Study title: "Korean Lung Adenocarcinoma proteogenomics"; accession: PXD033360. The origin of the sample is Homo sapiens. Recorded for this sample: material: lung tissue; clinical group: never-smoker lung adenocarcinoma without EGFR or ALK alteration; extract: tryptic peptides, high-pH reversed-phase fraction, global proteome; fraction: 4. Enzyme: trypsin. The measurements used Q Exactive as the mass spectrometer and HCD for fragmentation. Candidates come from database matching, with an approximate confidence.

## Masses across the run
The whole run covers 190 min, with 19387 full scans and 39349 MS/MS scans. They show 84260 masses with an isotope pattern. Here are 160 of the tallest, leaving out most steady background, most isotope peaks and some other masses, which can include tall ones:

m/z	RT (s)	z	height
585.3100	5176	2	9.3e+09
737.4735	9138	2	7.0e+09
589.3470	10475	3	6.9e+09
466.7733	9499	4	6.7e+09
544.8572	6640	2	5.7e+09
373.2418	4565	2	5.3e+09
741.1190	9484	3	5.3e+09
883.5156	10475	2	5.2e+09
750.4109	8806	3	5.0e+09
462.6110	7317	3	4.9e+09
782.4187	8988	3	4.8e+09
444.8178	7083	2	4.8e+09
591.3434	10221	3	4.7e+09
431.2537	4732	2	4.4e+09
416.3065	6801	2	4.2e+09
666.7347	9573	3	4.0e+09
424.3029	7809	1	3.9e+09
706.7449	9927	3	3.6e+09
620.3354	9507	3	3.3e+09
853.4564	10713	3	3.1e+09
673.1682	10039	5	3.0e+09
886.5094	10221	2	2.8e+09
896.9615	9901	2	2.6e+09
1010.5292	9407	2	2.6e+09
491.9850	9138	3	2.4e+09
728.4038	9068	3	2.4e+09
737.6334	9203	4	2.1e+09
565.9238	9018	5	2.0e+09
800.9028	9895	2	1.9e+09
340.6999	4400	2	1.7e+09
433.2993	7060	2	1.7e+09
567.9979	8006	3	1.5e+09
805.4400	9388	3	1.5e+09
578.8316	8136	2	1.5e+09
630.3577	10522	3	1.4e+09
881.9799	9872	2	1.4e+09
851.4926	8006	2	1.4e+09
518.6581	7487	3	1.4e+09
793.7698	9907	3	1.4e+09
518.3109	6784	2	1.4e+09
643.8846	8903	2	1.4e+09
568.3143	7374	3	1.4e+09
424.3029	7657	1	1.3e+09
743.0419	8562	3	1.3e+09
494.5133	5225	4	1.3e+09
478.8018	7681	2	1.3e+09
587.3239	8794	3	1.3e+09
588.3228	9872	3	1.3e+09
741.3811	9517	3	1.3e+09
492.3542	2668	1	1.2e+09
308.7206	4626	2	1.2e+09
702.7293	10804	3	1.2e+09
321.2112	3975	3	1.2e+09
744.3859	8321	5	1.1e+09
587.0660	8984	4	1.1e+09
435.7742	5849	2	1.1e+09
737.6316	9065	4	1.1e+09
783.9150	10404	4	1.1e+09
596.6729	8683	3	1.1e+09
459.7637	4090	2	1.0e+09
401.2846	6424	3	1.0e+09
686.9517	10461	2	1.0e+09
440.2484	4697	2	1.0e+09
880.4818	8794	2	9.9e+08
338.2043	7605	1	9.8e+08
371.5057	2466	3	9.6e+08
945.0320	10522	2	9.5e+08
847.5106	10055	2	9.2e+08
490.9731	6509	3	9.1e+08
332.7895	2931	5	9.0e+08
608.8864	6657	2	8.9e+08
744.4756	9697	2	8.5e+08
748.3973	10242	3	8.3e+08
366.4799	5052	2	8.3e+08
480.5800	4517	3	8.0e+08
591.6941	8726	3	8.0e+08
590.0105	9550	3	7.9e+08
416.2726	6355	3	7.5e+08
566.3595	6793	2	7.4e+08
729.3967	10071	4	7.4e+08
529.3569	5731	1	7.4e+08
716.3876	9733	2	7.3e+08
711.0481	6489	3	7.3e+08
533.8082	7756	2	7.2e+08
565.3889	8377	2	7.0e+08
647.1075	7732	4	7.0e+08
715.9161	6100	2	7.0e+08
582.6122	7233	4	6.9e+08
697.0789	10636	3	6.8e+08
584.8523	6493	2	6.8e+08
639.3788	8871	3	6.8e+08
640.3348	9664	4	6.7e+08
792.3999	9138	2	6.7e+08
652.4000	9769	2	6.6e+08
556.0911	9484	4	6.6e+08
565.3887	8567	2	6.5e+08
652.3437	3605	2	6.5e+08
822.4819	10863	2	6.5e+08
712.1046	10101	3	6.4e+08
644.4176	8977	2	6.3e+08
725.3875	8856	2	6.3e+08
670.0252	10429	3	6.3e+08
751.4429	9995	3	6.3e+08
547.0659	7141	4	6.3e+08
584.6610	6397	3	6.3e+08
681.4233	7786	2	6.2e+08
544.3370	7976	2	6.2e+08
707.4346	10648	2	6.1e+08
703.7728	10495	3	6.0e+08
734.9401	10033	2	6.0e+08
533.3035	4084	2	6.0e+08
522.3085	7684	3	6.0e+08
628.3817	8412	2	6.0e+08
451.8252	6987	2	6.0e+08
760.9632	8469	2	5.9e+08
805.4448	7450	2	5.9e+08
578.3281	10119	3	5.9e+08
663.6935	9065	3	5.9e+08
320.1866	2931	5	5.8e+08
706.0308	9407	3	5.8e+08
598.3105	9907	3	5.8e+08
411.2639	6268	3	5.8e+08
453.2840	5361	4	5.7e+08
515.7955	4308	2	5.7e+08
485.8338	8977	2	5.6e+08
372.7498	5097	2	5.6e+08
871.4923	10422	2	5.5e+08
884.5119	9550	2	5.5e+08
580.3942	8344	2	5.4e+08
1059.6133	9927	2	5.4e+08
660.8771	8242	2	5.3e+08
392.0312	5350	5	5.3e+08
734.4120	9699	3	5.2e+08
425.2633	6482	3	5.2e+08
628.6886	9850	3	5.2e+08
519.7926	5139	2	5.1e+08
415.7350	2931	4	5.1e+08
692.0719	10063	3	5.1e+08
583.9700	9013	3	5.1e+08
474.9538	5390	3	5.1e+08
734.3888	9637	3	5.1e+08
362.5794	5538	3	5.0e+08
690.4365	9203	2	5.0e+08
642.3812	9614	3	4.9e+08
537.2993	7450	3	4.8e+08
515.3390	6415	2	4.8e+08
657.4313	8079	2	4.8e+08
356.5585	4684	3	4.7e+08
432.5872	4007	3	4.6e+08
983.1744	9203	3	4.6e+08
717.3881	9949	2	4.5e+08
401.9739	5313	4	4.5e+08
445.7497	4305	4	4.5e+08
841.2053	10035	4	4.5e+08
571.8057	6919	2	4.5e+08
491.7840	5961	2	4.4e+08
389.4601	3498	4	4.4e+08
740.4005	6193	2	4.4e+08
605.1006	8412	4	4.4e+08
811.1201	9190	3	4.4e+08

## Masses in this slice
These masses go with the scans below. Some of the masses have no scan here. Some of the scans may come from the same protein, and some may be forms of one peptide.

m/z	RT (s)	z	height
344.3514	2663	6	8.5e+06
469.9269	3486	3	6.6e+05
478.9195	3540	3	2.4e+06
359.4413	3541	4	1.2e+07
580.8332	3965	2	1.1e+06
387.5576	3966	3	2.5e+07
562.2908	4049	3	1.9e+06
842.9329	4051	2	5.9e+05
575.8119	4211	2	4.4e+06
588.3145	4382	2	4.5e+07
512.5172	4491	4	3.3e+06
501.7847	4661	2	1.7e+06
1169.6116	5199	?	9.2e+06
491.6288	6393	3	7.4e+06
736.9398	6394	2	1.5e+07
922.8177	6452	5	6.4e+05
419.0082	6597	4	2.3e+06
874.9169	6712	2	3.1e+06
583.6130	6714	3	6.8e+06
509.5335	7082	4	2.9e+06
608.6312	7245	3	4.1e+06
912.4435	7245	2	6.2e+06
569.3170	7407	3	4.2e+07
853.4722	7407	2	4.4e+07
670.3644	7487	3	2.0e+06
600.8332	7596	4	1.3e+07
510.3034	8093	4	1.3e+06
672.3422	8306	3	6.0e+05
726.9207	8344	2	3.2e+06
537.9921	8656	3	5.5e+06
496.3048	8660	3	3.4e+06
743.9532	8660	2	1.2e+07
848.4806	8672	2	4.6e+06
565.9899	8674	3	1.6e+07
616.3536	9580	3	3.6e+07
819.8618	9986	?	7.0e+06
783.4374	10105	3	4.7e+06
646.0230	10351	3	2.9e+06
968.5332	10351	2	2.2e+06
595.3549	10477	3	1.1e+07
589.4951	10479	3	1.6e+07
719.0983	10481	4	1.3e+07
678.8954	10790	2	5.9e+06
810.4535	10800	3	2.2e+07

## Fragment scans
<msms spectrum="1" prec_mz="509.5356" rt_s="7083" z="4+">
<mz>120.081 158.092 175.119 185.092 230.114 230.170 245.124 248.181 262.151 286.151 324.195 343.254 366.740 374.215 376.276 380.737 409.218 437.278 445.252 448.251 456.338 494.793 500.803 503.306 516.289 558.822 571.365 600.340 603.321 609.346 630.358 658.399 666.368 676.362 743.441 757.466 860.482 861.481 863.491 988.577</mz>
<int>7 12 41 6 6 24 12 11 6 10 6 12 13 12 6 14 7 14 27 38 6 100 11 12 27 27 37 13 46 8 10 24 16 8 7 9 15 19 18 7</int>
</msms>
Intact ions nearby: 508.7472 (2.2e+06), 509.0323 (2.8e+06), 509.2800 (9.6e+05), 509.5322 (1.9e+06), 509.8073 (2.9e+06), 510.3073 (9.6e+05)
Proposed peptides:
1) [TMT6plex]-RNFILDQTNVSAAAQR with an M+2 precursor | very strong, 99%
Protein: Heterogeneous nuclear ribonucleoprotein U (HNRNPU, Q00839)
What each peak is:
175.119,y_1
374.215,y_3
445.252,y_4
516.289,y_5
603.321,y_6
324.195,b_3 2+
380.737,b_4 2+
437.278,b_5 2+
988.577,b_6
494.793,b_6 2+
558.822,b_7 2+
609.346,b_8 2+
666.368,b_9 2+
158.092,y_1-NH3
286.151,y_2-NH3
630.358,b_3-NH3
743.441,b_4-NH3
600.340,b_8-H2O 2+
230.114,internal QT
120.081,imm F
230.170,cleaved tag

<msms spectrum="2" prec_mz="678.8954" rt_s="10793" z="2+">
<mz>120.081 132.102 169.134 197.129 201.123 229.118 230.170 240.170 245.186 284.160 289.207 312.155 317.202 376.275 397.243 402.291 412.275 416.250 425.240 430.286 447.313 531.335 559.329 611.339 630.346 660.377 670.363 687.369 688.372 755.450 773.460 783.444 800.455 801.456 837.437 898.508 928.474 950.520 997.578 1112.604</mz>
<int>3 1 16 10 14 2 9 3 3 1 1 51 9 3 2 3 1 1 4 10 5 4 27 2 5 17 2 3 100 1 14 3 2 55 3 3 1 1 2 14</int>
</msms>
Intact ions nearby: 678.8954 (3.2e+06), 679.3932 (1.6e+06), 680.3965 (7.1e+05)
Proposed peptides:
1) [TMT6plex]-SLEELPVDII | very strong, 99%
Protein: Coatomer subunit gamma-1 (COPG1, Q9Y678)
What each peak is:
132.102,y_1
245.186,y_2
317.202,b_1
430.286,b_2
559.329,b_3
688.372,b_4
801.456,b_5
898.508,b_6
997.578,b_7
1112.604,b_8
412.275,b_2-H2O
670.363,b_4-H2O
783.444,b_5-H2O
289.207,a_1
402.291,a_2
531.335,a_3
660.377,a_4
773.460,a_5
169.134,internal PV-CO
197.129,internal PV
201.123,internal DI-CO
229.118,internal DI
312.155,internal PVD
425.240,internal LPVD
230.170,cleaved tag

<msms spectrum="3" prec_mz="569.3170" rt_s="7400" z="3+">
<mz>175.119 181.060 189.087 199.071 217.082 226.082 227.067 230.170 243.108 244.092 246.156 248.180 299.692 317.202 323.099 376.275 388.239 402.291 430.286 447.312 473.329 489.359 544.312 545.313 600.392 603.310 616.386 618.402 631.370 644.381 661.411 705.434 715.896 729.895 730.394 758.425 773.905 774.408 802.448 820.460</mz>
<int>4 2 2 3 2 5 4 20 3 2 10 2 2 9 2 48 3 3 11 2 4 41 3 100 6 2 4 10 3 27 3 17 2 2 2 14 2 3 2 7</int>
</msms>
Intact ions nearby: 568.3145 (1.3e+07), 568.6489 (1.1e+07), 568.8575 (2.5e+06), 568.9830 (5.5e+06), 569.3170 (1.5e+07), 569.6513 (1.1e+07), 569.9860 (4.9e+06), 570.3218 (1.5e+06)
Proposed peptides:
1) [TMT6plex]-SLDVNQDSELK[TMT6plex] | very strong, 99%
Protein: Protein S100-A13 (S100A13, Q99584)
What each peak is:
376.275,y_1
489.359,y_2
618.402,y_3
705.434,y_4
820.460,y_5
317.202,b_1
430.286,b_2
545.313,b_3
644.381,b_4
758.425,b_5
600.392,y_3-H2O
802.448,y_5-H2O
402.291,a_2
616.386,a_4
189.087,internal SE-CO
199.071,internal SE-H2O
217.082,internal SE
243.108,internal NQ
244.092,internal QD
230.170,cleaved tag

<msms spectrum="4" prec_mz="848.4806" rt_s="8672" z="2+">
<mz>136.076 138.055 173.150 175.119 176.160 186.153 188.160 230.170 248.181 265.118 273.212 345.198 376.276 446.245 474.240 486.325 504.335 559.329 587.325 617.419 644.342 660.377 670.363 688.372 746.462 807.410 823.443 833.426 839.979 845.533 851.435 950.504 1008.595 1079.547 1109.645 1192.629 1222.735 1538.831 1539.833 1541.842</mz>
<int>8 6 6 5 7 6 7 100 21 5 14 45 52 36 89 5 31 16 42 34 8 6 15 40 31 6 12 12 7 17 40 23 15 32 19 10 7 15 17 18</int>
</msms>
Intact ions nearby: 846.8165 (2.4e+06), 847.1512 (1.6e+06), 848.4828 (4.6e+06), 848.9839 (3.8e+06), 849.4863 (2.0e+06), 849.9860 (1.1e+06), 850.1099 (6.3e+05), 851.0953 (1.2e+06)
Proposed peptides:
1) [TMT6plex]-DEITYVELQK[TMT6plex] | very strong, 99%
Protein: Heterogeneous nuclear ribonucleoprotein U (HNRNPU, Q00839)
What each peak is:
376.276,y_1
504.335,y_2
617.419,y_3
746.462,y_4
845.533,y_5
1008.595,y_6
1109.645,y_7
1222.735,y_8
345.198,b_1
474.240,b_2
587.325,b_3
688.372,b_4
851.435,b_5
950.504,b_6
1079.547,b_7
1192.629,b_8
486.325,y_2-H2O
670.363,b_4-H2O
833.426,b_5-H2O
446.245,a_2
559.329,a_3
660.377,a_4
823.443,a_5
265.118,internal TY
136.076,imm Y
230.170,cleaved tag

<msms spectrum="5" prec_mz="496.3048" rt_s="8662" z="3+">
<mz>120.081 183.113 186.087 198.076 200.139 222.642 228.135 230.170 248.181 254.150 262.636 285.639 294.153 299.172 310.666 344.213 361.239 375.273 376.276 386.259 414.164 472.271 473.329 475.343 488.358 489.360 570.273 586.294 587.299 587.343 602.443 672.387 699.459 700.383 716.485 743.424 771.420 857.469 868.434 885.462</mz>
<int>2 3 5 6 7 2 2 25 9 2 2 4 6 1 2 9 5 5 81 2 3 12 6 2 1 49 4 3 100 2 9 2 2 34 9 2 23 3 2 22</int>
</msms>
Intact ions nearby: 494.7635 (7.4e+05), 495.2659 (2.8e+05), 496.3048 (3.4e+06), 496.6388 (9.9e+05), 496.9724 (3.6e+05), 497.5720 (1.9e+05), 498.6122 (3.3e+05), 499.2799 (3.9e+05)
Proposed peptides:
1) [TMT6plex]-NQDLANLIK[TMT6plex] | very strong, 99%
Protein: Sciellin (SCEL, O95171)
What each peak is:
376.276,y_1
489.360,y_2
602.443,y_3
716.485,y_4
344.213,b_1
472.271,b_2
587.299,b_3
700.383,b_4
771.420,b_5
885.462,b_6
699.459,y_4-NH3
570.273,b_3-NH3
868.434,b_6-NH3
672.387,a_4
743.424,a_5
857.469,a_6
186.087,internal AN
200.139,internal NL-CO
228.135,internal NL
299.172,internal LAN
230.170,cleaved tag

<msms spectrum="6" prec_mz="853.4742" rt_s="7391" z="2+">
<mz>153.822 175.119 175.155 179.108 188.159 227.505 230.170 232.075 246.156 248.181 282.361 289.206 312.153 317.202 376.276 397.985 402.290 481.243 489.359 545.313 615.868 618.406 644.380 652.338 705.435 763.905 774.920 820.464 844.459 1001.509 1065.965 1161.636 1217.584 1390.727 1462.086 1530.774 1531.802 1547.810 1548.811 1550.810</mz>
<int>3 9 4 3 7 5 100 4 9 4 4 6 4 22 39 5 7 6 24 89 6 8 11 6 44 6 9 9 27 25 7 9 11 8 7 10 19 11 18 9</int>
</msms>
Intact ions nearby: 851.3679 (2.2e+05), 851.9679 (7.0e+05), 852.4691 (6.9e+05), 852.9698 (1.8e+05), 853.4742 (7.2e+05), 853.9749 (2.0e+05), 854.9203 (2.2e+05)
Same neutral mass as scan 3, at another charge and at about the same time. Shared peaks include scan 3's b_1, b_3, b_4, y_1, y_2, y_3, y_4 and y_5.
Proposed peptides:
1) [TMT6plex]-SLDVNQDSELK[TMT6plex] | very strong, 99%
Protein: Protein S100-A13 (S100A13, Q99584)
What each peak is:
376.276,y_1
489.359,y_2
618.406,y_3
705.435,y_4
820.464,y_5
1161.636,y_8
317.202,b_1
545.313,b_3
644.380,b_4
1001.509,b_7
1217.584,b_9
289.206,a_1
402.290,a_2
844.459,parent-H2O 2+
230.170,cleaved tag

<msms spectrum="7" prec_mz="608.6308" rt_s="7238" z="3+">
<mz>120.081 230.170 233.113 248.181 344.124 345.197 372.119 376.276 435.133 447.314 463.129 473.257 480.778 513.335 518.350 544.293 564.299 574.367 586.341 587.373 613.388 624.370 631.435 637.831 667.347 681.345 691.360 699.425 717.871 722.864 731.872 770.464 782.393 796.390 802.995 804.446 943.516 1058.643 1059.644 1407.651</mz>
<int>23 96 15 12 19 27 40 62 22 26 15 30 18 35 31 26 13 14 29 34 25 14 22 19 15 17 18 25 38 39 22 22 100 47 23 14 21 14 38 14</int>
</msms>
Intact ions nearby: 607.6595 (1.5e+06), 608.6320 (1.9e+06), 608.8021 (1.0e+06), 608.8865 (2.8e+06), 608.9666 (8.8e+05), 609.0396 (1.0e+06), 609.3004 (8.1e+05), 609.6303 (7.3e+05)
Proposed peptides:
1) [TMT6plex]-GQEFLRPC[Carbamidomethyl]GSTEVD | very strong, 99%
Protein: Prolyl 4-hydroxylase subunit alpha-2 (P4HA2, O15460)
What each peak is:
233.113,y_2
544.293,b_3
691.360,b_4
804.446,b_5
480.778,b_6 2+
637.831,b_9 2+
681.345,b_10 2+
731.872,b_11 2+
796.390,b_12 2+
943.516,b_6-NH3
722.864,b_11-H2O 2+
120.081,imm F
230.170,cleaved tag

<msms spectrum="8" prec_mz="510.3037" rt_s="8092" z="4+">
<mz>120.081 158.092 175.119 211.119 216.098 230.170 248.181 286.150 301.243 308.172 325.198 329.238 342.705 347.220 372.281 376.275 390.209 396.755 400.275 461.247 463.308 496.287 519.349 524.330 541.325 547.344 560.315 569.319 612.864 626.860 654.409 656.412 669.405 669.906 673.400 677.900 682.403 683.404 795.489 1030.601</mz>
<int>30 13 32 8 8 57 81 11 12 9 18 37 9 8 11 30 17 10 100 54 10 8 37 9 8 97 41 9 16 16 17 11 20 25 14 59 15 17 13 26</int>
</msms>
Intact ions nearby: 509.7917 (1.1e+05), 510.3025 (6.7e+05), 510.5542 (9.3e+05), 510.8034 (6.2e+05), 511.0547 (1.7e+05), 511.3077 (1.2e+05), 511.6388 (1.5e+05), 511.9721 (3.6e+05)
Proposed peptides:
1) [TMT6plex]-VAFHPARPFLLVASQR | very strong, 99%
Protein: Ribosome biogenesis protein BOP1 (BOP1, Q14137)
What each peak is:
175.119,y_1
390.209,y_3
461.247,y_4
560.315,y_5
673.400,y_6
1030.601,y_9
677.900,y_12 2+
329.238,b_1
400.275,b_2
547.344,b_3
342.705,b_4 2+
626.860,b_9 2+
683.404,b_10 2+
158.092,y_1-NH3
286.150,y_2-NH3
496.287,b_7-NH3 2+
301.243,a_1
372.281,a_2
519.349,a_3
216.098,internal SQ
325.198,internal PAR
569.319,internal PARPF
682.403,internal PARPFL
120.081,imm F
230.170,cleaved tag

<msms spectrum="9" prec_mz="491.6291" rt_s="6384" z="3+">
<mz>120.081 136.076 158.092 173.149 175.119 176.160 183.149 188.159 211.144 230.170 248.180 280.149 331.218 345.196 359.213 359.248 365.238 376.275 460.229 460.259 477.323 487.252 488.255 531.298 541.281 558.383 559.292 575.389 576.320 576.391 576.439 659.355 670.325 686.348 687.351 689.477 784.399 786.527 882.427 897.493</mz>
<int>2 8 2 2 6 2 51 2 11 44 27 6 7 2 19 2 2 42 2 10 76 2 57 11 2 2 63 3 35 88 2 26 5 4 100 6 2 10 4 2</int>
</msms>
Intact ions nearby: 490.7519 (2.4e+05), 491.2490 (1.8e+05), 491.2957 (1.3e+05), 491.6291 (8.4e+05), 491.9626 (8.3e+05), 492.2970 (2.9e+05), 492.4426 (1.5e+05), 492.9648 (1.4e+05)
Proposed peptides:
1) [TMT6plex]-EEAQPIVTK[TMT6plex] | very strong, 99%
Protein: Heterogeneous nuclear ribonucleoprotein U-like protein 2 (HNRNPUL2, Q1KMD3)
What each peak is:
376.275,y_1
477.323,y_2
576.391,y_3
689.477,y_4
786.527,y_5
359.213,b_1
488.255,b_2
559.292,b_3
687.351,b_4
784.399,b_5
897.493,b_6
359.248,y_1-NH3
558.383,y_3-H2O
541.281,b_3-H2O
670.325,b_4-NH3
331.218,a_1
460.259,a_2
531.298,a_3
659.355,a_4
183.149,internal PI-CO
211.144,internal PI
230.170,cleaved tag

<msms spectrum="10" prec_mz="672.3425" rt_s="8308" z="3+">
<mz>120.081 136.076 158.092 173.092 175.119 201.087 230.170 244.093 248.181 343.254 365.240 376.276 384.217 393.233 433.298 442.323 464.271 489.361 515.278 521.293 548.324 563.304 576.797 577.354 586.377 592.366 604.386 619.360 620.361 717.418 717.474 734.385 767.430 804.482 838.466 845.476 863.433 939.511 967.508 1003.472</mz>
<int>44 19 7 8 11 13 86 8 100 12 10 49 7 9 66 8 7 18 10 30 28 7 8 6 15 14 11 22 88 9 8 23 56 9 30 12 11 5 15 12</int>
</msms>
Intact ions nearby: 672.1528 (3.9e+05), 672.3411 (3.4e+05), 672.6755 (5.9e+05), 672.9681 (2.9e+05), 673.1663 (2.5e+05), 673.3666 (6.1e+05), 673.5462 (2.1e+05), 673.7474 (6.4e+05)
Proposed peptides:
1) [TMT6plex]-YAGVFAENAEDADGK[TMT6plex] | very strong, 99%
Protein: C1GALT1-specific chaperone 1 (C1GALT1C1, Q96EU7)
What each peak is:
376.276,y_1
433.298,y_2
548.324,y_3
619.360,y_4
734.385,y_5
863.433,y_6
393.233,b_1
464.271,b_2
521.293,b_3
620.361,b_4
767.430,b_5
838.466,b_6
967.508,b_7
365.240,a_1
592.366,a_4
939.511,a_7
173.092,internal AE-CO
201.087,internal AE
244.093,internal EN
120.081,imm F
136.076,imm Y
230.170,cleaved tag

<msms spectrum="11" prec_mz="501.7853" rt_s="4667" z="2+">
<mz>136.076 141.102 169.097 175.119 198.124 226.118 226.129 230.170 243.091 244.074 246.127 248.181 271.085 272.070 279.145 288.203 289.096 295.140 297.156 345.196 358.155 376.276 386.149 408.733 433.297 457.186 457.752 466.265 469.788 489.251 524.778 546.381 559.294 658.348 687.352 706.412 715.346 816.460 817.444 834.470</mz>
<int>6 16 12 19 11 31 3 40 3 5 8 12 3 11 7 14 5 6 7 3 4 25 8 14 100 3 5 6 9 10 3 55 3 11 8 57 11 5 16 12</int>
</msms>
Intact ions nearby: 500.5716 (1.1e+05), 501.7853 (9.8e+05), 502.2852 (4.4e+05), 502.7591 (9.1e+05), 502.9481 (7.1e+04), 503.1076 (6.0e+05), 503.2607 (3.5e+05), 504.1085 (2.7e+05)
Proposed peptides:
1) APQC[Carbamidomethyl]LGK[TMT6plex] | very strong, 99%
Protein: Heterogeneous nuclear ribonucleoprotein U (HNRNPU, Q00839)
What each peak is:
376.276,y_1
433.297,y_2
546.381,y_3
706.412,y_4
834.470,y_5
466.265,y_6 2+
169.097,b_2
297.156,b_3
457.186,b_4
345.196,y_4-NH3 2+
817.444,y_5-NH3
457.752,y_6-NH3 2+
279.145,b_3-H2O
141.102,a_2
198.124,internal PQ-CO
226.118,internal PQ
289.096,internal QC[Carbamidomethyl]
386.149,internal PQC[Carbamidomethyl]
230.170,cleaved tag

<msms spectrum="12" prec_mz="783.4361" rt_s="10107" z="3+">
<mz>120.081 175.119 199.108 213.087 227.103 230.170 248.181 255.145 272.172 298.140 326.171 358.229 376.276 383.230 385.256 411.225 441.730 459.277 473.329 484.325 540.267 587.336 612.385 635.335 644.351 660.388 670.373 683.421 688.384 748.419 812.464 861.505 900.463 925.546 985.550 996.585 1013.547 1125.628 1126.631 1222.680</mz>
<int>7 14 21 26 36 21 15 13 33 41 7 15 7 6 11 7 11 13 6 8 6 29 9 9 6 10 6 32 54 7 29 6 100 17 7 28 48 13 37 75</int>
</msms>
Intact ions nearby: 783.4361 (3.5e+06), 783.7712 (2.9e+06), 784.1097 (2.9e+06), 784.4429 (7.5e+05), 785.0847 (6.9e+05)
Proposed peptides:
1) [TMT6plex]-QTQTPDLLPEALEAQVLPR | very strong, 99%
Protein: Cip1-interacting zinc finger protein (CIZ1, Q9ULV3)
What each peak is:
175.119,y_1
272.172,y_2
385.256,y_3
484.325,y_4
612.385,y_5
683.421,y_6
812.464,y_7
925.546,y_8
996.585,y_9
1125.628,y_10
1222.680,y_11
358.229,b_1
459.277,b_2
587.336,b_3
688.384,b_4
900.463,b_6
1013.547,b_7
1126.631,b_8
255.145,y_2-NH3
670.373,b_4-H2O
660.388,a_4
985.550,a_7
199.108,internal TP
213.087,internal PD
227.103,internal PE
298.140,internal PEA
326.171,internal PDL
411.225,internal LPEA
540.267,internal PEALE
230.170,cleaved tag

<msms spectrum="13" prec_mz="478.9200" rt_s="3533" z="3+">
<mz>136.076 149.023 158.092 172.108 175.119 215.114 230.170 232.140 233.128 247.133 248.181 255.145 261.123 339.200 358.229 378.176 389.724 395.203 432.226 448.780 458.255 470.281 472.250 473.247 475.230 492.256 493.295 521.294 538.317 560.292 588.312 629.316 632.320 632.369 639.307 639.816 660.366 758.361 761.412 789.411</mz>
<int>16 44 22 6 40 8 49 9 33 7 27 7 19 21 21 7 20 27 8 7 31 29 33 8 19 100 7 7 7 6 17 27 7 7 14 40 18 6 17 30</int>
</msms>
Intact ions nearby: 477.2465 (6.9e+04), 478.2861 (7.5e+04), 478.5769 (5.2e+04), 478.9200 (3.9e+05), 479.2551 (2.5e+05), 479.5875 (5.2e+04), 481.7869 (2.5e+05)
Proposed peptides:
1) [TMT6plex]-GAYREHPYGR | very strong, 99%
Protein: KH domain-containing, RNA-binding, signal transduction-associated protein 1 (KHDRBS1, Q07666)
What each peak is:
175.119,y_1
232.140,y_2
395.203,y_3
492.256,y_4
629.316,y_5
758.361,y_6
358.229,b_2
521.294,b_3
339.200,b_4 2+
472.250,b_6 2+
158.092,y_1-NH3
215.114,y_2-NH3
378.176,y_3-NH3
475.230,y_4-NH3
660.366,b_4-NH3
789.411,b_5-NH3
493.295,a_3
473.247,parent-NH3 3+
233.128,internal PY-CO
261.123,internal PY
136.076,imm Y
230.170,cleaved tag

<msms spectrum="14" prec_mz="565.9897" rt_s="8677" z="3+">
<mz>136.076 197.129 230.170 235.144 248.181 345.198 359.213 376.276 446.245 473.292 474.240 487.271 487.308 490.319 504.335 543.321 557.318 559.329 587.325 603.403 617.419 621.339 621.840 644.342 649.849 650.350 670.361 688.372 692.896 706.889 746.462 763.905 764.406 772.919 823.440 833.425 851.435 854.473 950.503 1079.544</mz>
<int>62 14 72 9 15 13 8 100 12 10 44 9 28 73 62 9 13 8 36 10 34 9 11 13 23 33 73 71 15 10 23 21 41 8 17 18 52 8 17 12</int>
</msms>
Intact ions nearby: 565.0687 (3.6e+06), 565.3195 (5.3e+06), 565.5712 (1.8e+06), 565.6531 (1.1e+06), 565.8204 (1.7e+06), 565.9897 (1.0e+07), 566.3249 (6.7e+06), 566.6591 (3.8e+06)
Same neutral mass as scan 4, in a different charge state and at about the same time. The peaks in common include scan 4's b_4, b_5, b_6, b_7, y_1, y_2, y_3 and y_4.
Proposed peptides:
1) [TMT6plex]-DEITYVELQK[TMT6plex] | very strong, 99%
Protein: Heterogeneous nuclear ribonucleoprotein U (HNRNPU, Q00839)
What each peak is:
376.276,y_1
504.335,y_2
617.419,y_3
746.462,y_4
345.198,b_1
474.240,b_2
587.325,b_3
688.372,b_4
851.435,b_5
950.503,b_6
1079.544,b_7
487.308,y_2-NH3
670.361,b_4-H2O
833.425,b_5-H2O
446.245,a_2
559.329,a_3
823.440,a_5
136.076,imm Y
230.170,cleaved tag

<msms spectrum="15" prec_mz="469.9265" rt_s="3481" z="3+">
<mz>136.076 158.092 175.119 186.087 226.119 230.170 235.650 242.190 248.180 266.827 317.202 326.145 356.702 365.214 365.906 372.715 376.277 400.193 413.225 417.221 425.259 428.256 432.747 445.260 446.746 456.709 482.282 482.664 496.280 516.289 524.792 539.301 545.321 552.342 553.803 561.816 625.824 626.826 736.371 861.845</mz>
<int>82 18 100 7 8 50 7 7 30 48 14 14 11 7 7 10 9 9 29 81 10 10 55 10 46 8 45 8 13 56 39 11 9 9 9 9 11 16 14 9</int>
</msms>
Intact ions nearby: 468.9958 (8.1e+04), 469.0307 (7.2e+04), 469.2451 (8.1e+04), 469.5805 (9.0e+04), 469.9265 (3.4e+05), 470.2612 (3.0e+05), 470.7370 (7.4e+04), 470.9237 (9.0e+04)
Proposed peptides:
1) [TMT6plex]-SR[Methyl]GQGYVGGQR | strong, 85%
Protein: Heterogeneous nuclear ribonucleoprotein U-like protein 2 (HNRNPUL2, Q1KMD3)
What each peak is:
175.119,y_1
417.221,y_4
516.289,y_5
736.371,y_7
317.202,b_1
365.214,b_5 2+
446.746,b_6 2+
496.280,b_7 2+
524.792,b_8 2+
158.092,y_1-NH3
400.193,y_4-NH3
235.650,b_2-NH3 2+
356.702,b_5-NH3 2+
186.087,internal GQ
413.225,internal R[Methyl]GQG
136.076,imm Y
230.170,cleaved tag

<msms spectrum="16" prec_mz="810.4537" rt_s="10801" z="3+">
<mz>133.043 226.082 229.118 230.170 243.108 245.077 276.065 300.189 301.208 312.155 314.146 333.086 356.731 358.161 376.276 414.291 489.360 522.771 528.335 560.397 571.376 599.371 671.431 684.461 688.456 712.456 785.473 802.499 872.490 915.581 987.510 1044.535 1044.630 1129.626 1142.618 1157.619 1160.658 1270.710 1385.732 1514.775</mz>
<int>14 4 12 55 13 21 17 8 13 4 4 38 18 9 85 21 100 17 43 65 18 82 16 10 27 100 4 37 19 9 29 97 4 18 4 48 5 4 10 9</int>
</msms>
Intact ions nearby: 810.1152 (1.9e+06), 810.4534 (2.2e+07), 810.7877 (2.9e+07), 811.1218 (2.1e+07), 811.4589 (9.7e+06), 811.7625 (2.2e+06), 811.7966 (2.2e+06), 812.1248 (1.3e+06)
Proposed peptides:
1) [TMT6plex]-ALNALC[Carbamidomethyl]DGLIDELNQALK[TMT6plex] | very strong, 99%
Protein: Enoyl-CoA hydratase, mitochondrial (ECHS1, P30084)
What each peak is:
376.276,y_1
489.360,y_2
560.397,y_3
688.456,y_4
802.499,y_5
915.581,y_6
1044.630,y_7
301.208,b_1
414.291,b_2
528.335,b_3
599.371,b_4
712.456,b_5
872.490,b_6
987.510,b_7
1044.535,b_8
1157.619,b_9
1270.710,b_10
1385.732,b_11
1514.775,b_12
671.431,y_4-NH3
785.473,y_5-NH3
1142.618,y_8-NH3
571.376,a_4
684.461,a_5
1129.626,a_9
229.118,internal ID
243.108,internal NQ
245.077,internal DE
276.065,internal C[Carbamidomethyl]D
314.146,internal NQA
333.086,internal C[Carbamidomethyl]DG
358.161,internal IDE
133.043,imm C(cam)
230.170,cleaved tag

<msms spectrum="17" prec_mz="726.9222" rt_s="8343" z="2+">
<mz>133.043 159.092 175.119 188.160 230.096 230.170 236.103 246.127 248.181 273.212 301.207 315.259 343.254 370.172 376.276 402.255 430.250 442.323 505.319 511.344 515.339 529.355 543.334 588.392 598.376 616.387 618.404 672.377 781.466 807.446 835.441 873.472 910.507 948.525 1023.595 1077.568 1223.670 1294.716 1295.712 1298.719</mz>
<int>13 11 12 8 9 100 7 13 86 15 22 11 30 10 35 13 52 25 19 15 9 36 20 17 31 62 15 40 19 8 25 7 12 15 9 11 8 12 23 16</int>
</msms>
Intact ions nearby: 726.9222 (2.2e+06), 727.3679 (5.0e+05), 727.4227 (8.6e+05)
Proposed peptides:
1) [TMT6plex]-AEIEYLEK[TMT6plex] | very strong, 99%
Protein: L-selectin (SELL, P14151)
What each peak is:
376.276,y_1
505.319,y_2
618.404,y_3
781.466,y_4
910.507,y_5
1023.595,y_6
301.207,b_1
430.250,b_2
543.334,b_3
672.377,b_4
835.441,b_5
948.525,b_6
1077.568,b_7
273.212,a_1
402.255,a_2
515.339,a_3
807.446,a_5
230.170,cleaved tag

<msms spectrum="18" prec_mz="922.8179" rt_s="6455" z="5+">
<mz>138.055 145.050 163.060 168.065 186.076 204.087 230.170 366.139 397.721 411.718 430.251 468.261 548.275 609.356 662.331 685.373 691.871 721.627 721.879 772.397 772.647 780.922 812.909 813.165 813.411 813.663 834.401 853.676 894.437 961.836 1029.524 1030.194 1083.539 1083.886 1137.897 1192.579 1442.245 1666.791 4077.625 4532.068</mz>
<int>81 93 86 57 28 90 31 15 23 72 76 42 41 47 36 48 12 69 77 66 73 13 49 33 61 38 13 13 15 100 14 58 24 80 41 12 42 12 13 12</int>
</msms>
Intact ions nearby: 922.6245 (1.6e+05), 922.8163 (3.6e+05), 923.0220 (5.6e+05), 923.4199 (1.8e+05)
Proposed peptides: no peptide assigned

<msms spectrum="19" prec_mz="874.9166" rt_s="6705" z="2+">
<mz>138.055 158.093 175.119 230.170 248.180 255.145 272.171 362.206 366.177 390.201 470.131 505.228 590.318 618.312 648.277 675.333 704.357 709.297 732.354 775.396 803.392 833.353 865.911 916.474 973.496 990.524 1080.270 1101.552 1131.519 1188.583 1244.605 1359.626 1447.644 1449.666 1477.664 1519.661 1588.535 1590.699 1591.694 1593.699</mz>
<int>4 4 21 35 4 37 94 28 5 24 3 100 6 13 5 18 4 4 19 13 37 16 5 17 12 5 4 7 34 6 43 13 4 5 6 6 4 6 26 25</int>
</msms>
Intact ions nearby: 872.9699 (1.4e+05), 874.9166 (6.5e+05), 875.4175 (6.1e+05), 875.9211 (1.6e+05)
Proposed peptides:
1) [TMT6plex]-C[Carbamidomethyl]DIGGALGQSC[Carbamidomethyl]EPR | very strong, 99%
Protein: Laminin subunit alpha-5 (LAMA5, O15230)
What each peak is:
175.119,y_1
272.171,y_2
648.277,y_5
833.353,y_7
1131.519,y_11
1244.605,y_12
1359.626,y_13
390.201,b_1
505.228,b_2
618.312,b_3
675.333,b_4
732.354,b_5
803.392,b_6
916.474,b_7
973.496,b_8
1101.552,b_9
1188.583,b_10
1477.664,b_12
158.093,y_1-NH3
255.145,y_2-NH3
362.206,a_1
590.318,a_3
704.357,a_5
775.396,a_6
1449.666,a_12
865.911,parent-H2O 2+
230.170,cleaved tag

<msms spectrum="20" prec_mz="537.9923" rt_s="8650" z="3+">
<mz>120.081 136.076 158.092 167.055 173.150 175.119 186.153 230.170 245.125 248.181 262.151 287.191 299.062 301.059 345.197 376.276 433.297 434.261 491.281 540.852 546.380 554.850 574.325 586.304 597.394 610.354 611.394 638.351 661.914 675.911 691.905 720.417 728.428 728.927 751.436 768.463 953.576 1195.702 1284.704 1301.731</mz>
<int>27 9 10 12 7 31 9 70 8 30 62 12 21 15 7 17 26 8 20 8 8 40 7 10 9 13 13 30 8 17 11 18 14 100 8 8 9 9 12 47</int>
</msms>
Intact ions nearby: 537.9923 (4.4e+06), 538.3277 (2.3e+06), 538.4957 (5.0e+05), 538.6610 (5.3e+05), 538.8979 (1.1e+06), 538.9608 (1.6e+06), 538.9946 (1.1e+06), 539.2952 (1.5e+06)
Proposed peptides:
1) [TMT6plex]-GFGFIK[TMT6plex]LESR | very strong, 99%
Protein: Splicing factor, proline- and glutamine-rich (SFPQ, P23246)
What each peak is:
175.119,y_1
262.151,y_2
287.191,b_1
434.261,b_2
491.281,b_3
638.351,b_4
751.436,b_5
554.850,b_6 2+
611.394,b_7 2+
675.911,b_8 2+
158.092,y_1-NH3
245.125,y_2-NH3
610.354,a_4
120.081,imm F
230.170,cleaved tag

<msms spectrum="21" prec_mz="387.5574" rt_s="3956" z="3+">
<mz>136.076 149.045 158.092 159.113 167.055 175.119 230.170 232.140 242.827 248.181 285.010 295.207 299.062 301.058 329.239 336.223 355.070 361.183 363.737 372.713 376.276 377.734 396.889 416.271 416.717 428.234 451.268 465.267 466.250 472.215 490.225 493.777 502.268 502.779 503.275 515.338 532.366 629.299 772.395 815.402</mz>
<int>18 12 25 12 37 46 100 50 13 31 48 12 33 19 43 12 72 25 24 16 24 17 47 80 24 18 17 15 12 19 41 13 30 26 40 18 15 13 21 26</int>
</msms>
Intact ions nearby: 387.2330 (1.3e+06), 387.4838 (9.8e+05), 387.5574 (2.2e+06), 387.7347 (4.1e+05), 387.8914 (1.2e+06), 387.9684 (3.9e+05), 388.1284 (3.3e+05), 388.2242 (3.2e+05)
Proposed peptides:
1) [TMT6plex]-VSVREEGR | very strong, 99%
Protein: Laminin subunit alpha-5 (LAMA5, O15230)
What each peak is:
175.119,y_1
232.140,y_2
361.183,y_3
490.225,y_4
416.717,y_7 2+
329.239,b_1
416.271,b_2
515.338,b_3
336.223,b_4 2+
465.267,b_6 2+
493.777,b_7 2+
158.092,y_1-NH3
472.215,y_4-H2O
629.299,y_5-NH3
815.402,y_7-NH3
230.170,cleaved tag

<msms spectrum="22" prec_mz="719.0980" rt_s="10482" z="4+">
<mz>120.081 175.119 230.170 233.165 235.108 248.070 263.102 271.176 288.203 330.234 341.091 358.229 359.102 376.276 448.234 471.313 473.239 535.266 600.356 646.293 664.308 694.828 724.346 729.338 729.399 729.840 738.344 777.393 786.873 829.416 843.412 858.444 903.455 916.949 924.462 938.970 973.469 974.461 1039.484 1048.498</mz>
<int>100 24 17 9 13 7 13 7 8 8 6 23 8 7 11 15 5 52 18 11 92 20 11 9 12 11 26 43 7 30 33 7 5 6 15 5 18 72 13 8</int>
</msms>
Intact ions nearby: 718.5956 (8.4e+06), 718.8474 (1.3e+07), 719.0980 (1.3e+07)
Proposed peptides:
1) [TMT6plex]-QLEEEDGSRDSPLFDFIESC[Carbamidomethyl]LR with an M+2 precursor | very strong, 99%
Protein: Coatomer subunit gamma-1 (COPG1, Q9Y678)
What each peak is:
175.119,y_1
288.203,y_2
448.234,y_3
535.266,y_4
664.308,y_5
777.393,y_6
924.462,y_7
1039.484,y_8
358.229,b_1
471.313,b_2
600.356,b_3
729.399,b_4
858.444,b_5
973.469,b_6
694.828,b_10 2+
738.344,b_11 2+
786.873,b_12 2+
843.412,b_13 2+
916.949,b_14 2+
974.461,b_15 2+
271.176,y_2-NH3
646.293,y_5-H2O
729.338,b_11-H2O 2+
330.234,a_1
235.108,internal FD-CO
248.070,internal SC[Carbamidomethyl]
263.102,internal FD
473.239,internal PLFD
120.081,imm F
230.170,cleaved tag
729.840,b_11-H2O 2+ isotope

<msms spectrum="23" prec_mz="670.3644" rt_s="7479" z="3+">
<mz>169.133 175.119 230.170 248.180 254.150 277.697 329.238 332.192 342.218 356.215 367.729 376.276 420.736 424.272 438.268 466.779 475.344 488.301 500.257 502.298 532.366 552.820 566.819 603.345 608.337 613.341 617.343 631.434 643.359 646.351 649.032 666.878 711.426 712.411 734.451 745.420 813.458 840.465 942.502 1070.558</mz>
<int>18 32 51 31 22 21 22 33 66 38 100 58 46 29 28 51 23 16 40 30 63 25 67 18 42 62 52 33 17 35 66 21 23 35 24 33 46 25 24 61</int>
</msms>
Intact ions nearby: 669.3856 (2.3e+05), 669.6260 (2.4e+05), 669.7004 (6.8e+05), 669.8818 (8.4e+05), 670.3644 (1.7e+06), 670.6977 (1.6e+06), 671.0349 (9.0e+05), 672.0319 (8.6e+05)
Proposed peptides:
1) [TMT6plex]-RYNVLGAETVLNQM[Oxidation]R | very strong, 99%
Protein: Heterogeneous nuclear ribonucleoprotein U-like protein 2 (HNRNPUL2, Q1KMD3)
What each peak is:
175.119,y_1
332.192,b_3 2+
438.268,b_5 2+
466.779,b_6 2+
502.298,b_7 2+
566.819,b_8 2+
617.343,b_9 2+
666.878,b_10 2+
500.257,y_4-CH4SO
613.341,y_5-CH4SO
712.411,y_6-CH4SO
813.458,y_7-CH4SO
942.502,y_8-CH4SO
1070.558,y_10-CH4SO
646.351,b_3-NH3
745.420,b_4-NH3
608.337,b_9-H2O 2+
649.032,parent-CH4SO 3+
230.170,cleaved tag

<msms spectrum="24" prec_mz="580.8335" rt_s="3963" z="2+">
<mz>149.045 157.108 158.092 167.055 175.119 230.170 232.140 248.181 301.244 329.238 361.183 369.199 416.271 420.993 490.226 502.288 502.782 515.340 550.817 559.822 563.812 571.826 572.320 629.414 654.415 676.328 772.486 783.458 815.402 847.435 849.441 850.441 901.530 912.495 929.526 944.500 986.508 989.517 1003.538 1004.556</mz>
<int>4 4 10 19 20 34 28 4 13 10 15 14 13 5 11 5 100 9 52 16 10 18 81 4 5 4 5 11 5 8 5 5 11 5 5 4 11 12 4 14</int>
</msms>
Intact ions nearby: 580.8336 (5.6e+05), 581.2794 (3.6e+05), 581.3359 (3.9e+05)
Same neutral mass as scan 21, in a different charge state and at about the same time. Recurring here: that scan's b_1, b_2, b_3, y_1, y_2, y_3 and y_4.
Proposed peptides:
1) [TMT6plex]-VSVREEGR | very strong, 99%
Protein: Laminin subunit alpha-5 (LAMA5, O15230)
What each peak is:
175.119,y_1
232.140,y_2
361.183,y_3
490.226,y_4
329.238,b_1
416.271,b_2
515.340,b_3
929.526,b_6
157.108,y_1-H2O
158.092,y_1-NH3
815.402,y_7-NH3
654.415,b_4-NH3
783.458,b_5-NH3
912.495,b_6-NH3
301.244,a_1
901.530,a_6
571.826,parent-H2O 2+
572.320,parent-NH3 2+
230.170,cleaved tag

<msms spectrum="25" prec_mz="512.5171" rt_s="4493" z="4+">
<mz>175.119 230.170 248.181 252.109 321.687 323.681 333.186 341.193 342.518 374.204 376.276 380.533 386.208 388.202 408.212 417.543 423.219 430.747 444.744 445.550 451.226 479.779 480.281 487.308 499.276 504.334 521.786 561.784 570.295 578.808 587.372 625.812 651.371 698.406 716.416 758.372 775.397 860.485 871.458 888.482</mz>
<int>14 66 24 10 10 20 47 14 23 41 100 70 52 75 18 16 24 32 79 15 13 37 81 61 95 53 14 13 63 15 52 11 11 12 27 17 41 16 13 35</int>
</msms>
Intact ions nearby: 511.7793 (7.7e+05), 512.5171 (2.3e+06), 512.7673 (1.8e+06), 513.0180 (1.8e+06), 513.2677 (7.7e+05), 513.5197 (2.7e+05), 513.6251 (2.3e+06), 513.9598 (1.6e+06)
Proposed peptides:
1) [TMT6plex]-RMEELHNQEM[Oxidation]QK[TMT6plex] | very strong, 99%
Protein: Splicing factor, proline- and glutamine-rich (SFPQ, P23246)
What each peak is:
376.276,y_1
504.334,y_2
651.371,y_3
323.681,b_3 2+
775.397,b_4
388.202,b_4 2+
888.482,b_5
444.744,b_5 2+
342.518,b_6 3+
570.295,b_7 2+
380.533,b_7 3+
423.219,b_8 3+
487.308,y_2-NH3
587.372,y_3-CH4SO
716.416,y_4-CH4SO
758.372,b_4-NH3
871.458,b_5-NH3
561.784,b_7-NH3 2+
625.812,b_8-NH3 2+
860.485,a_5
252.109,internal HN
230.170,cleaved tag

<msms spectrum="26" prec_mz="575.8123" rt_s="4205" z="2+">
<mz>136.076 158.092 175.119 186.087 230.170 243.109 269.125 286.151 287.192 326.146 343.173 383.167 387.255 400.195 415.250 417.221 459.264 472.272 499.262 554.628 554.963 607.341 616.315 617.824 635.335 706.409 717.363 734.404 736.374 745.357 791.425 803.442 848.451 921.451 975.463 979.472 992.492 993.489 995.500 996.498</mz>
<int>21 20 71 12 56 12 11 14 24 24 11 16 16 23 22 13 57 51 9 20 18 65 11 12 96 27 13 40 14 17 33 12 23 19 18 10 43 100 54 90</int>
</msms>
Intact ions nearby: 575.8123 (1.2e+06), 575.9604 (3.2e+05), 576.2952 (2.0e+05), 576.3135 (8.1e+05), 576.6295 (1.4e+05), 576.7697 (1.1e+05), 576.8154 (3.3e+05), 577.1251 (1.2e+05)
Compared with scan 15, the neutral mass is about 257.15 Da lighter. Recurring here: scan 15's y_1, y_4 and y_7.
Proposed peptides:
1) [TMT6plex]-GQGYVGGQR | very strong, 99%
Protein: Heterogeneous nuclear ribonucleoprotein U-like protein 2 (HNRNPUL2, Q1KMD3)
What each peak is:
175.119,y_1
417.221,y_4
736.374,y_7
287.192,b_1
415.250,b_2
472.272,b_3
635.335,b_4
734.404,b_5
791.425,b_6
848.451,b_7
158.092,y_1-NH3
286.151,y_2-NH3
343.173,y_3-NH3
400.195,y_4-NH3
499.262,y_5-NH3
387.255,a_2
607.341,a_4
706.409,a_5
186.087,internal QG
243.109,internal GGQ
136.076,imm Y
230.170,cleaved tag

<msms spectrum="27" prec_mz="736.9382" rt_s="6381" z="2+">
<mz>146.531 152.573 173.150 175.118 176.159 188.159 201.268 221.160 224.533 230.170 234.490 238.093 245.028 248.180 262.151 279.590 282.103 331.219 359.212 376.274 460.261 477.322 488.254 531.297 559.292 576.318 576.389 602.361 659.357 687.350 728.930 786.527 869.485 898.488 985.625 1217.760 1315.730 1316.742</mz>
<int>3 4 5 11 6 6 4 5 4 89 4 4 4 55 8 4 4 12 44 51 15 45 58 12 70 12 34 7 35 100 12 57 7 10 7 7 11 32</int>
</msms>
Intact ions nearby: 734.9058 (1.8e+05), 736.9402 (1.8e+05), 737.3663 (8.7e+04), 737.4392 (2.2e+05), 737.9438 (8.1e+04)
Same neutral mass as scan 9, in a different charge state and at about the same time. The peaks in common include that scan's b_1, b_2, b_3, b_4, y_1, y_2, y_3 and y_5.
Proposed peptides:
1) [TMT6plex]-EEAQPIVTK[TMT6plex] | very strong, 99%
Protein: Heterogeneous nuclear ribonucleoprotein U-like protein 2 (HNRNPUL2, Q1KMD3)
What each peak is:
376.274,y_1
477.322,y_2
576.389,y_3
786.527,y_5
985.625,y_7
359.212,b_1
488.254,b_2
559.292,b_3
687.350,b_4
331.219,a_1
460.261,a_2
531.297,a_3
659.357,a_4
230.170,cleaved tag

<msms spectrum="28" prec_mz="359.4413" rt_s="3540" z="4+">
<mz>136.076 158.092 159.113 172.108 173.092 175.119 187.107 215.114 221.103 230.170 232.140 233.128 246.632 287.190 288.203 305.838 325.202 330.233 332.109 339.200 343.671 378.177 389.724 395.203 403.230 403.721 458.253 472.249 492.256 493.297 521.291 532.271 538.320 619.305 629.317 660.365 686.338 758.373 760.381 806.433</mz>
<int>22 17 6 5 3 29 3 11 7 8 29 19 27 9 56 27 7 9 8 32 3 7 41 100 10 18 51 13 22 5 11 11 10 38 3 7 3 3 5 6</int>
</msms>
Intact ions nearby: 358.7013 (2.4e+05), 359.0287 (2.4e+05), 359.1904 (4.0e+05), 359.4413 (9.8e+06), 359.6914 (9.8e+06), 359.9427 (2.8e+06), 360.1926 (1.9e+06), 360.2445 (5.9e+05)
Same neutral mass as scan 13, at another charge and at about the same time. The peaks in common include that scan's b_3, b_4 2+, b_6 2+, y_1, y_2, y_3, y_4 and y_5.
Proposed peptides:
1) [TMT6plex]-GAYREHPYGR | very strong, 99%
Protein: KH domain-containing, RNA-binding, signal transduction-associated protein 1 (KHDRBS1, Q07666)
What each peak is:
175.119,y_1
232.140,y_2
395.203,y_3
492.256,y_4
246.632,y_4 2+
629.317,y_5
287.190,b_1
521.291,b_3
339.200,b_4 2+
806.433,b_5
403.721,b_5 2+
472.249,b_6 2+
158.092,y_1-NH3
215.114,y_2-NH3
378.177,y_3-NH3
660.365,b_4-NH3
330.233,a_2
493.297,a_3
136.076,imm Y
230.170,cleaved tag

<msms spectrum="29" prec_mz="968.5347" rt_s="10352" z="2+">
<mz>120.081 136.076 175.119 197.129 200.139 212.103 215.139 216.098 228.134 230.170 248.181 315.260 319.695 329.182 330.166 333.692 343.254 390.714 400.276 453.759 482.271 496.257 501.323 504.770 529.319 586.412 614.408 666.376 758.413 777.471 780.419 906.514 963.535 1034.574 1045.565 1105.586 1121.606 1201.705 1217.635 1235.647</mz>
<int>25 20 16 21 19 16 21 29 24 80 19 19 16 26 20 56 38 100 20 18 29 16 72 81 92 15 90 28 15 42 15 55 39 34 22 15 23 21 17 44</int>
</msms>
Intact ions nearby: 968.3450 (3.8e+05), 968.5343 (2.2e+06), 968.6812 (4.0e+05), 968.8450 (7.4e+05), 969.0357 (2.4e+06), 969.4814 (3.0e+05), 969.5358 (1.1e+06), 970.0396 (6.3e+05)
Proposed peptides:
1) [TMT6plex]-IGTIYEGASNIQLNTI | very strong, 99%
Protein: Short/branched chain specific acyl-CoA dehydrogenase, mitochondrial (ACADSB, P45954)
What each peak is:
343.254,b_1
400.276,b_2
501.323,b_3
614.408,b_4
777.471,b_5
906.514,b_6
963.535,b_7
1034.574,b_8
1121.606,b_9
1235.647,b_10
215.139,y_2-H2O
329.182,y_3-H2O
330.166,y_3-NH3
1217.635,b_10-H2O
315.260,a_1
586.412,a_4
200.139,internal NI-CO
216.098,internal NT
228.134,internal NI
136.076,imm Y
230.170,cleaved tag

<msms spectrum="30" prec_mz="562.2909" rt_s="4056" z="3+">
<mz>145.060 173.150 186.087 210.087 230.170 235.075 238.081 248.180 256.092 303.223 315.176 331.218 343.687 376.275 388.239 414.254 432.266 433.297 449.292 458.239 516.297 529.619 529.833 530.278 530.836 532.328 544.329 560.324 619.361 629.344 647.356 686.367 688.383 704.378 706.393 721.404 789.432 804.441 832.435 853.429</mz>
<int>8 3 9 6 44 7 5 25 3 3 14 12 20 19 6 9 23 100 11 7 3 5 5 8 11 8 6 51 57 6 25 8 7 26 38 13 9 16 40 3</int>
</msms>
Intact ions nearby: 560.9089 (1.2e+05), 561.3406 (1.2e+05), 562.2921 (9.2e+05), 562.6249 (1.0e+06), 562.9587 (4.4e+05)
Proposed peptides:
1) [TMT6plex]-TTQSGQM[Oxidation]SGEGK[TMT6plex] | very strong, 99%
Protein: Cleavage and polyadenylation specificity factor subunit 6 (CPSF6, Q16630)
What each peak is:
376.275,y_1
433.297,y_2
619.361,y_4
706.393,y_5
853.429,y_6
331.218,b_1
432.266,b_2
560.324,b_3
647.356,b_4
704.378,b_5
832.435,b_6
544.329,y_3-H2O
688.383,y_5-H2O
789.432,y_6-CH4SO
414.254,b_2-H2O
629.344,b_4-H2O
686.367,b_5-H2O
303.223,a_1
532.328,a_3
804.441,a_6
145.060,internal SG
186.087,internal GQ
235.075,internal M[Oxidation]S
230.170,cleaved tag

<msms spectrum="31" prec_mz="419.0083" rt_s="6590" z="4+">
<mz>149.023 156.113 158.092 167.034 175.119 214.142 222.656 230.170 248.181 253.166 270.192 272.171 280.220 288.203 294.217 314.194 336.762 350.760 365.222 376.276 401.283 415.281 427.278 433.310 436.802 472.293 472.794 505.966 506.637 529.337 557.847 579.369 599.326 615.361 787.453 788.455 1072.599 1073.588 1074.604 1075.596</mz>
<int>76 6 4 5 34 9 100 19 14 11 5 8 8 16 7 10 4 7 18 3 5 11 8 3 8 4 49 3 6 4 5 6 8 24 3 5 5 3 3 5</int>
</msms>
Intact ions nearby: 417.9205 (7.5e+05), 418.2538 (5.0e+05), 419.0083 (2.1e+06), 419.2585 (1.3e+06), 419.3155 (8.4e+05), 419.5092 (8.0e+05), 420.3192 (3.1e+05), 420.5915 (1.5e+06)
Proposed peptides:
1) [TMT6plex]-K[TMT6plex]LEDLGDLRR | very strong, 99%
Protein: Protein Hook homolog 3 (HOOK3, Q86VS8)
What each peak is:
175.119,y_1
222.656,y_3 2+
365.222,y_6 2+
294.217,b_1 2+
350.760,b_2 2+
415.281,b_3 2+
472.794,b_4 2+
529.337,b_5 2+
557.847,b_6 2+
615.361,b_7 2+
158.092,y_1-NH3
314.194,y_2-NH3
427.278,y_3-NH3
214.142,y_3-NH3 2+
599.326,y_5-NH3
270.192,internal LR
230.170,cleaved tag

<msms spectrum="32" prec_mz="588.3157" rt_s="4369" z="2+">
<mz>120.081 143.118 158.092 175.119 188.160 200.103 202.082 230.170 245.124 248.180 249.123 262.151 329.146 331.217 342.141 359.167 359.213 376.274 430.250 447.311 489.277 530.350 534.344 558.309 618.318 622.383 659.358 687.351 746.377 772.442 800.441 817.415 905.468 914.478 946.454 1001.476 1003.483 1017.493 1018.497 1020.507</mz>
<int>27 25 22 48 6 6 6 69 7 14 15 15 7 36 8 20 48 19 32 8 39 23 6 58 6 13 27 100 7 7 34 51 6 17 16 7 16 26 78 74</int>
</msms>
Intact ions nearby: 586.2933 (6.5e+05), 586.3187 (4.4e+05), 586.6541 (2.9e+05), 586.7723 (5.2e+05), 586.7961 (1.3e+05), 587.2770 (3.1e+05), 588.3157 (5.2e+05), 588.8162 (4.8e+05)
Proposed peptides:
1) [TMT6plex]-EAQELNSR | very strong, 99%
Protein: Laminin subunit alpha-5 (LAMA5, O15230)
What each peak is:
175.119,y_1
262.151,y_2
489.277,y_4
618.318,y_5
746.377,y_6
817.415,y_7
359.213,b_1
430.250,b_2
558.309,b_3
687.351,b_4
800.441,b_5
914.478,b_6
158.092,y_1-NH3
245.124,y_2-NH3
359.167,y_3-NH3
331.217,a_1
659.358,a_4
772.442,a_5
200.103,internal AQ
202.082,internal NS
329.146,internal AQE
230.170,cleaved tag

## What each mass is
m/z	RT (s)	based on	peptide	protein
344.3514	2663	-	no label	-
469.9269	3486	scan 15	[TMT6plex]-SR[Methyl]GQGYVGGQR	HNRNPUL2
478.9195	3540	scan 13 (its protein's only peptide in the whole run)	[TMT6plex]-GAYREHPYGR	KHDRBS1 (rests on one peptide)
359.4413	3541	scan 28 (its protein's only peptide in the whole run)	[TMT6plex]-GAYREHPYGR	KHDRBS1 (rests on one peptide)
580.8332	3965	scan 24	[TMT6plex]-VSVREEGR	LAMA5
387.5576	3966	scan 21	[TMT6plex]-VSVREEGR	LAMA5
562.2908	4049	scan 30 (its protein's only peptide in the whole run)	[TMT6plex]-TTQSGQM[Oxidation]SGEGK[TMT6plex]	CPSF6 (rests on one peptide)
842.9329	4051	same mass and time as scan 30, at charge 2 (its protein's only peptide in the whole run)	[TMT6plex]-TTQSGQM[Oxidation]SGEGK[TMT6plex]	CPSF6 (rests on one peptide)
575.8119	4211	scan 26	[TMT6plex]-GQGYVGGQR	HNRNPUL2
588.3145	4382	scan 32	[TMT6plex]-EAQELNSR	LAMA5
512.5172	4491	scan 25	[TMT6plex]-RMEELHNQEM[Oxidation]QK[TMT6plex]	SFPQ
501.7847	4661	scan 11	APQC[Carbamidomethyl]LGK[TMT6plex]	HNRNPU
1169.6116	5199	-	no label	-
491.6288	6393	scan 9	[TMT6plex]-EEAQPIVTK[TMT6plex]	HNRNPUL2
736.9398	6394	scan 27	[TMT6plex]-EEAQPIVTK[TMT6plex]	HNRNPUL2
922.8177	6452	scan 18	no label	-
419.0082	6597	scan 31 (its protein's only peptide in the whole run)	[TMT6plex]-K[TMT6plex]LEDLGDLRR	HOOK3 (rests on one peptide)
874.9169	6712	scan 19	[TMT6plex]-C[Carbamidomethyl]DIGGALGQSC[Carbamidomethyl]EPR	LAMA5
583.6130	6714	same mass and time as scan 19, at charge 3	[TMT6plex]-C[Carbamidomethyl]DIGGALGQSC[Carbamidomethyl]EPR	LAMA5
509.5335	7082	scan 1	[TMT6plex]-RNFILDQTNVSAAAQR with an M+2 precursor	HNRNPU
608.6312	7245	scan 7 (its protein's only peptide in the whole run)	[TMT6plex]-GQEFLRPC[Carbamidomethyl]GSTEVD	P4HA2 (rests on one peptide)
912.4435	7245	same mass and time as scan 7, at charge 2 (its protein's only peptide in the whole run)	[TMT6plex]-GQEFLRPC[Carbamidomethyl]GSTEVD	P4HA2 (rests on one peptide)
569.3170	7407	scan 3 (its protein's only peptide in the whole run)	[TMT6plex]-SLDVNQDSELK[TMT6plex]	S100A13 (rests on one peptide)
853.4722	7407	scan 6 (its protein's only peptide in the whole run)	[TMT6plex]-SLDVNQDSELK[TMT6plex]	S100A13 (rests on one peptide)
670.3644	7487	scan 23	[TMT6plex]-RYNVLGAETVLNQM[Oxidation]R	HNRNPUL2
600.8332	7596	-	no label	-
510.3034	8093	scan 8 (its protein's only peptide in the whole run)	[TMT6plex]-VAFHPARPFLLVASQR	BOP1 (rests on one peptide)
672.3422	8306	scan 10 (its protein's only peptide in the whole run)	[TMT6plex]-YAGVFAENAEDADGK[TMT6plex]	C1GALT1C1 (rests on one peptide)
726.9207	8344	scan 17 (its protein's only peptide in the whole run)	[TMT6plex]-AEIEYLEK[TMT6plex]	SELL (rests on one peptide)
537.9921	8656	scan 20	[TMT6plex]-GFGFIK[TMT6plex]LESR	SFPQ
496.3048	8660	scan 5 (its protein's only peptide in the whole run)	[TMT6plex]-NQDLANLIK[TMT6plex]	SCEL (rests on one peptide)
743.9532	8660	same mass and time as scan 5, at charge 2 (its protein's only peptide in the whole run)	[TMT6plex]-NQDLANLIK[TMT6plex]	SCEL (rests on one peptide)
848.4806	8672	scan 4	[TMT6plex]-DEITYVELQK[TMT6plex]	HNRNPU
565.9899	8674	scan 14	[TMT6plex]-DEITYVELQK[TMT6plex]	HNRNPU
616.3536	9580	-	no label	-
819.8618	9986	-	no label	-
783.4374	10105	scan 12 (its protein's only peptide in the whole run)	[TMT6plex]-QTQTPDLLPEALEAQVLPR	CIZ1 (rests on one peptide)
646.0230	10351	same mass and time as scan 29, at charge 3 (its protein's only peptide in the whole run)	[TMT6plex]-IGTIYEGASNIQLNTI	ACADSB (rests on one peptide)
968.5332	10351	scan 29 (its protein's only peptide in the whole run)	[TMT6plex]-IGTIYEGASNIQLNTI	ACADSB (rests on one peptide)
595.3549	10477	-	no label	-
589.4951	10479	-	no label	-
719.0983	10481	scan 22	[TMT6plex]-QLEEEDGSRDSPLFDFIESC[Carbamidomethyl]LR with an M+2 precursor	COPG1
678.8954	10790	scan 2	[TMT6plex]-SLEELPVDII	COPG1
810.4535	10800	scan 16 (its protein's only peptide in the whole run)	[TMT6plex]-ALNALC[Carbamidomethyl]DGLIDELNQALK[TMT6plex]	ECHS1 (rests on one peptide)

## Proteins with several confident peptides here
- Scans 1, 4, 11 and 14: 3 peptides of Heterogeneous nuclear ribonucleoprotein U (HNRNPU, Q00839). These scans cover residues 559-565, 575-590 and 650-659 of its 825 residues.
- Scans 2 and 22: 2 peptides of Coatomer subunit gamma-1 (COPG1, Q9Y678). These scans cover residues 239-260 and 860-869 of its 874 residues.
- Scans 9, 15, 23, 26 and 27: 4 peptides of Heterogeneous nuclear ribonucleoprotein U-like protein 2 (HNRNPUL2, Q1KMD3). These scans cover residues 480-494, 616-624 and 655-665 of its 747 residues.
- Scans 19, 21, 24 and 32: 3 peptides of Laminin subunit alpha-5 (LAMA5, O15230). These scans cover residues 831-844, 946-953 and 2397-2404 of its 3695 residues.
- Scans 20 and 25: 2 peptides of Splicing factor, proline- and glutamine-rich (SFPQ, P23246). These scans cover residues 333-342 and 548-559 of its 707 residues.